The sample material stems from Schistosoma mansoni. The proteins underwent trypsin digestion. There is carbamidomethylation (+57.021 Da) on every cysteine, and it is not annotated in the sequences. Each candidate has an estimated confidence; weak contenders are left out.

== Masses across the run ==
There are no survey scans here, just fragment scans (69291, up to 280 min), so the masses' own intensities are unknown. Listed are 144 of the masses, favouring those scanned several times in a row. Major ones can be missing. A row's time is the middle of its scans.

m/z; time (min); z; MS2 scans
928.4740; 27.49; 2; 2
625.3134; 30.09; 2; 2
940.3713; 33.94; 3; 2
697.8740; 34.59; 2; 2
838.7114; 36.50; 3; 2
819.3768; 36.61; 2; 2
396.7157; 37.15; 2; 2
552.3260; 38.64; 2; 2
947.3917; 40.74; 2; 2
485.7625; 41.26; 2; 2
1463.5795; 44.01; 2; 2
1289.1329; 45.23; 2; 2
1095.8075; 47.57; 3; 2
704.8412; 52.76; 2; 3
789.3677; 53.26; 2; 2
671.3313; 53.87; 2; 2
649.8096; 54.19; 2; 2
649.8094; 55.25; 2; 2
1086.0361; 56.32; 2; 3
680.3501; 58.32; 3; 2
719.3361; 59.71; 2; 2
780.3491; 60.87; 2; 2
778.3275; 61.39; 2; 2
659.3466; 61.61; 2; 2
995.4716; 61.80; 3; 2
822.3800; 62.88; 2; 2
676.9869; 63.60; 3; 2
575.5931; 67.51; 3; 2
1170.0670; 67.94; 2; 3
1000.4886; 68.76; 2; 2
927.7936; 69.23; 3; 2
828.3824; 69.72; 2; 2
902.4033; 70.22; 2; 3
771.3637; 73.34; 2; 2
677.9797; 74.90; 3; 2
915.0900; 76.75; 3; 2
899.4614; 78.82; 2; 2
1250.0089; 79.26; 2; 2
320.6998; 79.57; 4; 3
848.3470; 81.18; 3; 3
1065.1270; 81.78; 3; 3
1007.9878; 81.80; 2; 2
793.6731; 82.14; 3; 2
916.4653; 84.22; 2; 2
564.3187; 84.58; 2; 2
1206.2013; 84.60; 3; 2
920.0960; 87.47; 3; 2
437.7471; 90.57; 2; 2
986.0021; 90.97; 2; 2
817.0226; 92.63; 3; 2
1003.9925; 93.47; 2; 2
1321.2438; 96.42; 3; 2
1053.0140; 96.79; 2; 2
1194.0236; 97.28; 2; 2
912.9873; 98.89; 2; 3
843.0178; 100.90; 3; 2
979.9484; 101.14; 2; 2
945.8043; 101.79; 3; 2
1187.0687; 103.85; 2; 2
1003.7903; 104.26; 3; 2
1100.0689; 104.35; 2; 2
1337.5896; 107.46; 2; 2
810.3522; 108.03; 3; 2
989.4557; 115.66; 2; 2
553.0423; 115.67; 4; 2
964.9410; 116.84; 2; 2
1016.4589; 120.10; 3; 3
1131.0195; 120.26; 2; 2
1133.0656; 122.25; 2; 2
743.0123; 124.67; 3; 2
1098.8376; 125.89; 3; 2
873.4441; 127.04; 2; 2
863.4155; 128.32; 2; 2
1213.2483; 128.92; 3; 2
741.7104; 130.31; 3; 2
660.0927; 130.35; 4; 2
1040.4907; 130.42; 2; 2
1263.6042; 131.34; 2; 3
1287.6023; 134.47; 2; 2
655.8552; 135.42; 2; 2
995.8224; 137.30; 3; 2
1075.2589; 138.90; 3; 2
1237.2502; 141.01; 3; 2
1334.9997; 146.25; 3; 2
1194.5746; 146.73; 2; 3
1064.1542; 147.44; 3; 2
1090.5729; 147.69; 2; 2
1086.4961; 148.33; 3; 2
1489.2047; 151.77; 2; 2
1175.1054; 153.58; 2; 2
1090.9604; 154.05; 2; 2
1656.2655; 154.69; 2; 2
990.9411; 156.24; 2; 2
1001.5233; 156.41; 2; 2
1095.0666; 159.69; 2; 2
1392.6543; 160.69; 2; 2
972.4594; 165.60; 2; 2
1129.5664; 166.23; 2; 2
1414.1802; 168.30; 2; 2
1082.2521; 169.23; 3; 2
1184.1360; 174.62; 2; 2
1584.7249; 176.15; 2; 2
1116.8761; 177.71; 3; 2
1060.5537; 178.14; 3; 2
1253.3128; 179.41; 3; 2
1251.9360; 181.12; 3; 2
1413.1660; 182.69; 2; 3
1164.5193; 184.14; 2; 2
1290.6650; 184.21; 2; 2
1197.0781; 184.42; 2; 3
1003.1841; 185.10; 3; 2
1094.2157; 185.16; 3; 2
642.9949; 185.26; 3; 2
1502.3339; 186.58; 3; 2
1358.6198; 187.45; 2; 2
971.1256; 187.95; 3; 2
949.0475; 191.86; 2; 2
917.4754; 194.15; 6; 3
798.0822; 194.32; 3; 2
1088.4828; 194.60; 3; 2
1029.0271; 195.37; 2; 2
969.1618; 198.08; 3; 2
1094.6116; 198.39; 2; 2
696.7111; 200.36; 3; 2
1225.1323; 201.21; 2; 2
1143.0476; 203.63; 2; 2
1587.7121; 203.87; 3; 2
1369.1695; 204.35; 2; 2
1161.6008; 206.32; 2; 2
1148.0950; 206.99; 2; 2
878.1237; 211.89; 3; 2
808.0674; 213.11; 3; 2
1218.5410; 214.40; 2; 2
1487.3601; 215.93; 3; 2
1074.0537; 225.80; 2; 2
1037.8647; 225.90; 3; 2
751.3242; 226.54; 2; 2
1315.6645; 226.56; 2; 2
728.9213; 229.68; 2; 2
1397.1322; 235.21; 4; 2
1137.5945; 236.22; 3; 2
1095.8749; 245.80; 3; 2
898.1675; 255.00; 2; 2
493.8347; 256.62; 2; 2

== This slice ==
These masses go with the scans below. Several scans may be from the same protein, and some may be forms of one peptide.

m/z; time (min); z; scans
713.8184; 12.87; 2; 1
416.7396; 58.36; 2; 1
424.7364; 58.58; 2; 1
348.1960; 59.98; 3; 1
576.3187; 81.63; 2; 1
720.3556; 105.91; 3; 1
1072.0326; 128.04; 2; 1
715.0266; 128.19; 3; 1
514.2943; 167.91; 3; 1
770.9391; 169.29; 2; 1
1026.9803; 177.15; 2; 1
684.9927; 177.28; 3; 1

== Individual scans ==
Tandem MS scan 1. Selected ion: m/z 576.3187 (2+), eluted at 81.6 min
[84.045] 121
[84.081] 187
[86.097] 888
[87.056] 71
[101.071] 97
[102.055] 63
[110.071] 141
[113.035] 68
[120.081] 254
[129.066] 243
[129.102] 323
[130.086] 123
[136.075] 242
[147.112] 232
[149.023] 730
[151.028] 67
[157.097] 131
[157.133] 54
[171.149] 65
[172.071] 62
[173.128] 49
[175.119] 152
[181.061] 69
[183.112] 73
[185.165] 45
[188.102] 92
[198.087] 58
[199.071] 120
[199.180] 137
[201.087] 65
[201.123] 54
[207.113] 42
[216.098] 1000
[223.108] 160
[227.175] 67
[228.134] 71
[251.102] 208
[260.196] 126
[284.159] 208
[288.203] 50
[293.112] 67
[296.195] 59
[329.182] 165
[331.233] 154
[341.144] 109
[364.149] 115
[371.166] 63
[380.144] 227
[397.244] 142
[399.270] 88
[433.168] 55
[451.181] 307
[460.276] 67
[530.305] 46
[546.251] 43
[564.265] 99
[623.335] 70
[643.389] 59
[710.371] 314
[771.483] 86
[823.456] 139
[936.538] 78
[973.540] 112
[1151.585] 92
Fragment ions:
84.045,imm E-H2O
84.081,imm K-NH3
86.097,imm L/I
87.056,imm N
102.055,imm E
129.102,y1-H2O
130.086,y1-NH3
136.075,imm Y
147.112,y1
188.102,a2
198.087,b2-H2O
199.071,b2-NH3
216.098,b2
260.196,y2
329.182,b3
331.233,y3
364.149,int. YEA
380.144,int. SYE
451.181,int. SYEA
460.276,y4
623.335,y5
710.371,y6
823.456,y7
936.538,y8
Peptide: TNLISYEAIK
How sure: 99%
Source protein: Amino acid transporter (A0A3Q0KCR1)

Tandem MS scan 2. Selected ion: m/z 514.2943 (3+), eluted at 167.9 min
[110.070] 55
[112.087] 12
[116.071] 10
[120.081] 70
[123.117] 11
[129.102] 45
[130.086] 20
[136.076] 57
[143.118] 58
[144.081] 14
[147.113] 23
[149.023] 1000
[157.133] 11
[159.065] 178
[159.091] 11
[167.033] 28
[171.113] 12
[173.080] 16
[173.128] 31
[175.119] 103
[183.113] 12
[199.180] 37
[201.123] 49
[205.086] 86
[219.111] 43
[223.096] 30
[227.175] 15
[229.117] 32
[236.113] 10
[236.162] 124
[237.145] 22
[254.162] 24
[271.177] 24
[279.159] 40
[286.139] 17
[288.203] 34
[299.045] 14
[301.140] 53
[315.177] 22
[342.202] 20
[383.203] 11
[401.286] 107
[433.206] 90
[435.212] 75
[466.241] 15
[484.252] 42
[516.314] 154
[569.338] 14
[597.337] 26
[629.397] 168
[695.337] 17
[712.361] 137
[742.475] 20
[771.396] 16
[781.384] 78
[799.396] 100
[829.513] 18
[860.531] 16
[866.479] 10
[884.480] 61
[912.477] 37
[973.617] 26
Fragment ions:
112.087,imm R-NH3
175.119,y1
254.162,b2
271.177,y2-NH3
288.203,y2
342.202,int. LLD
383.203,b3
401.286,y3
466.241,b4-H2O
484.252,b4
516.314,y4
569.338,a5
597.337,b5
629.397,y5
695.337,b6-NH3
712.361,b6
742.475,y6
771.396,a7
781.384,b7-H2O
799.396,b7
829.513,y7
884.480,a8
912.477,b8
Peptide: RPETLDSLLDLLR
How sure: 99%
Source protein: Amino acid transporter (A0A3Q0KCR1)

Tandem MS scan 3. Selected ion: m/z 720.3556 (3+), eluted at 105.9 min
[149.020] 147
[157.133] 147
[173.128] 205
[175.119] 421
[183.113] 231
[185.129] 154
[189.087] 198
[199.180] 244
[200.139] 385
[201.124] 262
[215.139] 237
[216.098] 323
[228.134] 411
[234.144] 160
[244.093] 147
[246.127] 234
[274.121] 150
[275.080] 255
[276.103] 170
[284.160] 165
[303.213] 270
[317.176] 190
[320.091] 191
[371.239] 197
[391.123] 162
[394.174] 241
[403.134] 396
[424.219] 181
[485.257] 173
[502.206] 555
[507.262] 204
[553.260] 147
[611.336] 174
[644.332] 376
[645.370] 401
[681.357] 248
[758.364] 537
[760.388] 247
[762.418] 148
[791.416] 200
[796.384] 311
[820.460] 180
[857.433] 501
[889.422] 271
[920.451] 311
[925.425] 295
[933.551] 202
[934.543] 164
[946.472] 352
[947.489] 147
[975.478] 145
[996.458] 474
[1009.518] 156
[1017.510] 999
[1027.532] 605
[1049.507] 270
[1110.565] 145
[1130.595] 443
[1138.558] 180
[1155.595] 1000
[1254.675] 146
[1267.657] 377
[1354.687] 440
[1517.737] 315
Fragment ions:
189.087,b2
228.134,int. AVG
234.144,y2
244.093,int. GDA
284.160,b3-H2O
320.091,int. M(+15.99)GD
394.174,y3
507.262,y4
758.364,y6
857.433,y7
920.451,y18-H2O^2
1009.518,y9-H2O
1027.532,y9
1138.558,y11-NH3
1155.595,y11
1254.675,y12
Peptide: TSINVM(+15.99)GDAVGAGIVNHLCSK
How sure: 90%
Source protein: Amino acid transporter (A0A3Q0KCR1)

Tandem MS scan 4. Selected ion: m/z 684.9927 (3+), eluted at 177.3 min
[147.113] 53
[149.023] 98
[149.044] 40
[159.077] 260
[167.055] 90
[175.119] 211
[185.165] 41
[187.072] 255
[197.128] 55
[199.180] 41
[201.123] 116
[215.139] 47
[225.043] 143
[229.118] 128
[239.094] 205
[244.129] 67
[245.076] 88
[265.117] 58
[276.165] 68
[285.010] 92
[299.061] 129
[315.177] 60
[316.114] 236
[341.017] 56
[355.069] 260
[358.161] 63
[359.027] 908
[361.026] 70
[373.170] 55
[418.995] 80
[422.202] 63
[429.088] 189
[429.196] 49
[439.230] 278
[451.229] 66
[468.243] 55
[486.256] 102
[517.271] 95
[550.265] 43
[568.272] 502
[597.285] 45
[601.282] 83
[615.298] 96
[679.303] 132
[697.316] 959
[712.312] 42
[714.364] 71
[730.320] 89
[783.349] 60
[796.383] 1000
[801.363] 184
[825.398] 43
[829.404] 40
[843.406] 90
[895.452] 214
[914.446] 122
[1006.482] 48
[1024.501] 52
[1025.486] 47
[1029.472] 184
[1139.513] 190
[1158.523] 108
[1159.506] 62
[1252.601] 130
Fragment ions:
159.077,a2
175.119,y1
187.072,b2
201.123,int. ID-CO
229.118,int. ID
244.129,int. DK
245.076,int. DE
265.117,int. YT
276.165,y2
316.114,b3
358.161,int. EID
373.170,int. DKE
422.202,y3-NH3
429.196,b4
439.230,y3
486.256,int. EIDK
550.265,y4-H2O
568.272,y4
697.316,y5
783.349,b7-H2O
796.383,y6
801.363,b7
895.452,y7
914.446,b8
1006.482,y8-H2O
1024.501,y8
1029.472,b9
1139.513,y9
1158.523,b10
1252.601,y10
Peptide: DAEIDKEIDEVVEEYTR
How sure: 99%
Source protein: Amino acid transporter (A0A3Q0KCR1)

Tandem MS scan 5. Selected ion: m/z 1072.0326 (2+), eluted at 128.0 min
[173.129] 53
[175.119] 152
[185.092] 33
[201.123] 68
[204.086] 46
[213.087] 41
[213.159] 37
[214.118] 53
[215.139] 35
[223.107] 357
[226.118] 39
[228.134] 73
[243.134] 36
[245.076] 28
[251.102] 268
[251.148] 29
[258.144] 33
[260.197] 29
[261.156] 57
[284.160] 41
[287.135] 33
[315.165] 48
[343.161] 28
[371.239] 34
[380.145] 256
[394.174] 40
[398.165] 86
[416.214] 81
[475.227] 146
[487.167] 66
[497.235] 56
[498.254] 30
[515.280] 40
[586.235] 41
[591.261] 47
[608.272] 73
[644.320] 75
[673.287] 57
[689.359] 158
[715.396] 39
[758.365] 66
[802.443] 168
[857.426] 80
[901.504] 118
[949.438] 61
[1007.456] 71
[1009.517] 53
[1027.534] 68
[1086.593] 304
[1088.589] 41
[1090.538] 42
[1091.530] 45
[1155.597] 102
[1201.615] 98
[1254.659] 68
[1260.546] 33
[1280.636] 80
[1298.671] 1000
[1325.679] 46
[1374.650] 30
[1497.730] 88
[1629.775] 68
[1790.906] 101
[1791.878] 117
Relative to scan 3, the neutral mass is about 15.99 Da lighter. The peaks in common include that scan's y3, y6, y7, y9, y11 and y12.
Fragment ions:
284.160,b3-H2O
394.174,y3
416.214,b4
498.254,b5-NH3
515.280,b5
644.320,y5
758.365,y6
857.426,y7
1009.517,y9-H2O
1027.534,y9
1155.597,y11
1254.659,y12
1325.679,y13
1497.730,y15
Peptide: TSINVMGDAVGAGIVNHLCSK
How sure: 90%
Source protein: Amino acid transporter (A0A3Q0KCR1)

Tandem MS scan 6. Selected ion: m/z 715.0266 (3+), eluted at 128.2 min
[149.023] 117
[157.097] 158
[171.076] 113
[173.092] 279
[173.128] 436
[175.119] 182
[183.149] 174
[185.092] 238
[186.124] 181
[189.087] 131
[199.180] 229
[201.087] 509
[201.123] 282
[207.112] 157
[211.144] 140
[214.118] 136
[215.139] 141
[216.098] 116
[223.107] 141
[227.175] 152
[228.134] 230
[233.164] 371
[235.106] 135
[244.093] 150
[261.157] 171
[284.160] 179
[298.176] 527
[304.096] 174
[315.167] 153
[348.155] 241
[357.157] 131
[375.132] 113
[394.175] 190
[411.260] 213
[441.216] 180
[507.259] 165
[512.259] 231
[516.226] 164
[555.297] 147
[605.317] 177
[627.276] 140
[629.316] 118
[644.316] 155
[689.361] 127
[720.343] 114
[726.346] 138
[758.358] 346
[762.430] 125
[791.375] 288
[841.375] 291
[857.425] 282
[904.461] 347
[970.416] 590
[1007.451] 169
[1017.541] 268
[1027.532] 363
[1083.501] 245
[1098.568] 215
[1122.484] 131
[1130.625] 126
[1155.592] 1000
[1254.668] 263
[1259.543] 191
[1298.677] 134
The same neutral mass as scan 5, at another charge and at about the same time. Recurring here: scan 5's y3, y5, y6, y7, y9, y11 and y12.
Fragment ions:
171.076,b2-H2O
189.087,b2
228.134,int. AVG
244.093,int. GDA
284.160,b3-H2O
304.096,int. MGD
315.167,int. SIN
375.132,int. MGDA
394.175,y3
507.259,y4
644.316,y5
758.358,y6
857.425,y7
1027.532,y9
1098.568,y10
1155.592,y11
1254.668,y12
Peptide: TSINVMGDAVGAGIVNHLCSK
How sure: 99%
Source protein: Amino acid transporter (A0A3Q0KCR1)
Likely co-fragmented peptide: AEFIEDVDAYMK, 2+, precursor 715.83. Ions: b2 201.087, b3 348.155, y3 441.216, y5 627.276, y6 726.346, y7 841.375, y8 970.416, y9 1083.501

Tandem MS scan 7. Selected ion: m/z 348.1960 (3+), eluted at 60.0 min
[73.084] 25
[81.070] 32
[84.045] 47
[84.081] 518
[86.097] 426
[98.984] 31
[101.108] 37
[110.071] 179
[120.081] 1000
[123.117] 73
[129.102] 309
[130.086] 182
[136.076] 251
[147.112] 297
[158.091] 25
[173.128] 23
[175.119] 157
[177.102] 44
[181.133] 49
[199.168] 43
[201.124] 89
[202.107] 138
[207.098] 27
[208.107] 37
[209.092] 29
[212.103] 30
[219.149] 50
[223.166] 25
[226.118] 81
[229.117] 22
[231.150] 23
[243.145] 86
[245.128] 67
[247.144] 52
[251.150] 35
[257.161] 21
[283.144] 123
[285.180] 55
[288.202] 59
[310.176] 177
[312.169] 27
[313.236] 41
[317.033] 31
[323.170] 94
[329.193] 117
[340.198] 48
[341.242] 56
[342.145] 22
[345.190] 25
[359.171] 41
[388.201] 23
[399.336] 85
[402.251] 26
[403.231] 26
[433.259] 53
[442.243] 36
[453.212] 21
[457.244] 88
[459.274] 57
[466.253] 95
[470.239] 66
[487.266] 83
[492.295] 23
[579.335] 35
Fragment ions:
84.081,imm K-NH3
101.108,a1
120.081,imm F
129.102,y1-H2O
130.086,y1-NH3
136.076,imm Y
147.112,y1
212.103,int. NP
219.149,int. FV-CO
226.118,b2-NH3
243.145,b2
245.128,int. PF
247.144,int. FV
310.176,y2
323.170,b3-NH3
340.198,b3
359.171,int. NPF
457.244,y3
459.274,a4
470.239,b4-NH3
487.266,b4
Peptide: KNPFVFYK
How sure: 99%
Source protein: Amino acid transporter (A0A3Q0KCR1)

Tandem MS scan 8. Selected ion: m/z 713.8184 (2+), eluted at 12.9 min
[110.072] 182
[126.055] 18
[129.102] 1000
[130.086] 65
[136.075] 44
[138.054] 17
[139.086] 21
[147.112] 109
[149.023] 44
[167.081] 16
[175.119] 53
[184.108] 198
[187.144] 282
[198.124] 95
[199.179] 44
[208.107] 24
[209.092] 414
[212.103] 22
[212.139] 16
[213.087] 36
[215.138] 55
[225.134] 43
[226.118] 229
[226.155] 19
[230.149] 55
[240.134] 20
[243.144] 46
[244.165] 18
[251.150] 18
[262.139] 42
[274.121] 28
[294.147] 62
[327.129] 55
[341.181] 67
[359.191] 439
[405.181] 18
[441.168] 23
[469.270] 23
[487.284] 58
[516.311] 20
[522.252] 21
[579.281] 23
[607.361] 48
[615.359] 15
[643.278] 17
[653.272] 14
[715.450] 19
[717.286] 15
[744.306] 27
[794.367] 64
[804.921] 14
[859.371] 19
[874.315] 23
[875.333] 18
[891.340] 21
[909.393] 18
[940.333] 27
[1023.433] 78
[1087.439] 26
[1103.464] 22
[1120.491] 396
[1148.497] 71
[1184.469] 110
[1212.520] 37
Fragment ions:
129.102,y1-H2O
130.086,y1-NH3
136.075,imm Y
147.112,y1
225.134,b2-H2O
226.118,b2-NH3
230.149,y2-CH4SO
243.144,b2
294.147,y2
359.191,y3-CH4SO
405.181,y3-H2O
522.252,y4-CH4SO
643.278,y5
794.367,y7-CH4SO
909.393,y8-CH4SO
1023.433,y9-CH4SO
1087.439,y9
1120.491,y10-CH4SO
1184.469,y10
Peptide: NKPNDNTGYEM(+15.99)K
How sure: 90%
Source protein: Amino acid transporter (A0A3Q0KCR1)

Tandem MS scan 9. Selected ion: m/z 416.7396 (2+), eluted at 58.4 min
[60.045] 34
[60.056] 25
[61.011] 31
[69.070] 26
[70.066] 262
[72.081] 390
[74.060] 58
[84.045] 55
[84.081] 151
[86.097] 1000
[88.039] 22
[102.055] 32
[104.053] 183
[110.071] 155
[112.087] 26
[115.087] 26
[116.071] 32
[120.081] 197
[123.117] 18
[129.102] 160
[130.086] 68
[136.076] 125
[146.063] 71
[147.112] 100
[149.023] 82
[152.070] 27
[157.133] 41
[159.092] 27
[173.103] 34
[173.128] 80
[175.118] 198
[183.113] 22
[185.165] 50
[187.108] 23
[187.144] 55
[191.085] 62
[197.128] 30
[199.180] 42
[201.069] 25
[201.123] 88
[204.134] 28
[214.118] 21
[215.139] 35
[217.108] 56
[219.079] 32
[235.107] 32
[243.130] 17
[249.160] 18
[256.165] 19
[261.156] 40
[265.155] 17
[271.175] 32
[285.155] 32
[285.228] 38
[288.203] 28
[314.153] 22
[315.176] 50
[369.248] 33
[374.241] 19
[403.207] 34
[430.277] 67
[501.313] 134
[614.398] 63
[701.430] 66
Fragment ions:
60.045,imm S
86.097,imm L/I
104.053,imm M
112.087,imm R-NH3
175.118,y1
191.085,a2
201.069,b2-H2O
214.118,int. AAA
219.079,b2
256.165,int. LAA
271.175,y2-NH3
288.203,y2
314.153,b3-H2O
430.277,y4
501.313,y5
614.398,y6
701.430,y7
Peptide: MSLAAAIR
How sure: 99%
Source protein: Amino acid transporter (A0A3Q0KCR1)

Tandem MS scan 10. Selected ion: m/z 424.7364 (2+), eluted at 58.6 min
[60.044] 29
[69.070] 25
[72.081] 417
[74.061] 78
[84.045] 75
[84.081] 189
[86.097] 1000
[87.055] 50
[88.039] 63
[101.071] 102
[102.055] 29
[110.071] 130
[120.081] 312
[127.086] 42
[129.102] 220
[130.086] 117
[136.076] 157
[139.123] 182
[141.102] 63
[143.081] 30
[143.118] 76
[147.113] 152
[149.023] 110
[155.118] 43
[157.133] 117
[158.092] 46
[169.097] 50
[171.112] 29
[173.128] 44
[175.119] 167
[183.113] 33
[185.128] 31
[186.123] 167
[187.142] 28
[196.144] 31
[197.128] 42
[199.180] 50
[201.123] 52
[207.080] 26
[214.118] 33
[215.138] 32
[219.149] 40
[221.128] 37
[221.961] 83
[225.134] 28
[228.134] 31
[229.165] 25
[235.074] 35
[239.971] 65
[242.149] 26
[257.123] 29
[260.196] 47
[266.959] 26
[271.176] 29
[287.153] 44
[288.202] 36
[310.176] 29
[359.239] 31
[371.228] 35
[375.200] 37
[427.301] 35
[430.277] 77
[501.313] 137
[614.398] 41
Relative to scan 9, the neutral mass is about 15.99 Da heavier. Recurring here: that scan's y1, y2, y4, y5 and y6. Moved by the same mass: scan 9's b2 to 235.074.
Fragment ions:
60.044,imm S
86.097,imm L/I
158.092,y1-NH3
175.119,y1
207.080,a2
214.118,int. AAA
235.074,b2
271.176,y2-NH3
288.202,y2
359.239,y3
430.277,y4
501.313,y5
614.398,y6
Peptide: M(+15.99)SLAAAIR
How sure: 99%
Source protein: Amino acid transporter (A0A3Q0KCR1)

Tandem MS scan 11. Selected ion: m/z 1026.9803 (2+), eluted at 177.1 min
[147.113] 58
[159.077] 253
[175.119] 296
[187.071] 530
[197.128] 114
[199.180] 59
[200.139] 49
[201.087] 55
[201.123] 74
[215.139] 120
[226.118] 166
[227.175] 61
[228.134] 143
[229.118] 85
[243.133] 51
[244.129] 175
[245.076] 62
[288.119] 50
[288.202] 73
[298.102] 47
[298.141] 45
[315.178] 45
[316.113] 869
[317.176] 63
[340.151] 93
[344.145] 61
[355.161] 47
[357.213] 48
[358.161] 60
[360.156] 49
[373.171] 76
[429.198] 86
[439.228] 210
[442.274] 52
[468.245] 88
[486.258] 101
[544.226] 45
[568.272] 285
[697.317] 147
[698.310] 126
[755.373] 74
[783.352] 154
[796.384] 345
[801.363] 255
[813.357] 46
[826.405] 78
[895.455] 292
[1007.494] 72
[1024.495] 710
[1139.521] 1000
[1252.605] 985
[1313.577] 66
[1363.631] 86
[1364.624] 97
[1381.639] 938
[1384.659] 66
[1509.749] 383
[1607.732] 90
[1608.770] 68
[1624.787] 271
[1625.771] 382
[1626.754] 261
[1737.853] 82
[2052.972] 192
Same neutral mass as scan 4, at another charge and at about the same time. The peaks in common include scan 4's y3, y4, y5, y6, y7, y8, y9 and y10.
Fragment ions:
159.077,a2
175.119,y1
187.071,b2
201.087,int. AE
201.123,int. ID-CO
215.139,int. EI-CO
229.118,int. ID
243.133,int. EI
244.129,int. DK
245.076,int. DE
288.119,a3
298.102,b3-H2O
316.113,b3
340.151,int. EID-H2O
344.145,int. DEV
355.161,int. DKE-H2O
357.213,int. IDK
358.161,int. EID
373.171,int. DKE
429.198,b4
439.228,y3
486.258,int. EIDK
544.226,b5
568.272,y4
697.317,y5
755.373,y12^2
783.352,b7-H2O
796.384,y6
801.363,b7
895.455,y7
1024.495,y8
1139.521,y9
1252.605,y10
1363.631,y11-H2O
1364.624,y11-NH3
1381.639,y11
1509.749,y12
1607.732,y13-NH3
1737.853,y14
2052.972,precursor
Peptide: DAEIDKEIDEVVEEYTR
How sure: 99%
Source protein: Amino acid transporter (A0A3Q0KCR1)

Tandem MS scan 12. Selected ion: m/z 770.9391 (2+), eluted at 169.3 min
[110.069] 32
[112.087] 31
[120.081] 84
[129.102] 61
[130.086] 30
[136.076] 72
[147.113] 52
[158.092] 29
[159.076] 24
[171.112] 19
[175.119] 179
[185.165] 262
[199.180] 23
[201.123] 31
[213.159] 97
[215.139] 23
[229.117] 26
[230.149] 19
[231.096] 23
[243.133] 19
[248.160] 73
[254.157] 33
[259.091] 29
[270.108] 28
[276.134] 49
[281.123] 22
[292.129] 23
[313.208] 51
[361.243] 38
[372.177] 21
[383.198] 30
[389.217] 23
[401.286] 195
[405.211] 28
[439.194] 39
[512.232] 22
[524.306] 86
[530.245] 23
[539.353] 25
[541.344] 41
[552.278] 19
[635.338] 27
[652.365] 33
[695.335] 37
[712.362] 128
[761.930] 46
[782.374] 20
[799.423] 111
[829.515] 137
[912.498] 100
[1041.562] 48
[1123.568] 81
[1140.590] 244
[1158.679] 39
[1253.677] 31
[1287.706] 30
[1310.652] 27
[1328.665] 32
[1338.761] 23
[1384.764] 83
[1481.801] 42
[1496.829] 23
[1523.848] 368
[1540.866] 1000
Same neutral mass as scan 2, at another charge. Recurring here: that scan's b2, b3, b6, y1, y3 and y7.
Fragment ions:
112.087,imm R-NH3
158.092,y1-NH3
175.119,y1
254.157,b2
383.198,b3
401.286,y3
695.335,b6-NH3
712.362,b6
761.930,precursor-H2O^2
782.374,b7-NH3
829.515,y7
1123.568,b10-NH3
1140.590,b10
1158.679,y10
1253.677,b11
1287.706,y11
1384.764,y12
1540.866,precursor
Peptide: RPETLDSLLDLLR
How sure: 99%
Source protein: Amino acid transporter (A0A3Q0KCR1)
Likely co-fragmented peptide: VLGTEELFQYLTK, 2+, precursor 770.91. Ions: y1 147.113, b2 213.159, y2 248.160, y3 361.243, y4 524.306, y5 652.365, y8 1041.562, y11 1328.665

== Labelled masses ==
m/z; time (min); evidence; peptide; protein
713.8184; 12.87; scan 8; NKPNDNTGYEM(+15.99)K; Amino acid transporter (A0A3Q0KCR1)
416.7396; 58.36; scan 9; MSLAAAIR; Amino acid transporter (A0A3Q0KCR1)
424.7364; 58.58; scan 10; M(+15.99)SLAAAIR; Amino acid transporter (A0A3Q0KCR1)
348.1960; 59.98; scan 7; KNPFVFYK; Amino acid transporter (A0A3Q0KCR1)
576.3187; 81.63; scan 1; TNLISYEAIK; Amino acid transporter (A0A3Q0KCR1)
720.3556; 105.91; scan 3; TSINVM(+15.99)GDAVGAGIVNHLCSK; Amino acid transporter (A0A3Q0KCR1)
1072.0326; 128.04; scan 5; TSINVMGDAVGAGIVNHLCSK; Amino acid transporter (A0A3Q0KCR1)
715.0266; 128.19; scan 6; TSINVMGDAVGAGIVNHLCSK; Amino acid transporter (A0A3Q0KCR1)
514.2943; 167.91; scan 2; RPETLDSLLDLLR; Amino acid transporter (A0A3Q0KCR1)
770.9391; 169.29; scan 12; RPETLDSLLDLLR; Amino acid transporter (A0A3Q0KCR1)
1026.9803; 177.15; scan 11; DAEIDKEIDEVVEEYTR; Amino acid transporter (A0A3Q0KCR1)
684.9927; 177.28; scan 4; DAEIDKEIDEVVEEYTR; Amino acid transporter (A0A3Q0KCR1)

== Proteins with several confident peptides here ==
- Scans 1, 2, 3, 4, 5, 6, 7, 8, 9, 10, 11 and 12: 7 peptides of Amino acid transporter (A0A3Q0KCR1). These scans cover residues 18-29, 176-188, 233-242, 351-358, 488-508, 514-530 and 557-564 of its 590 residues.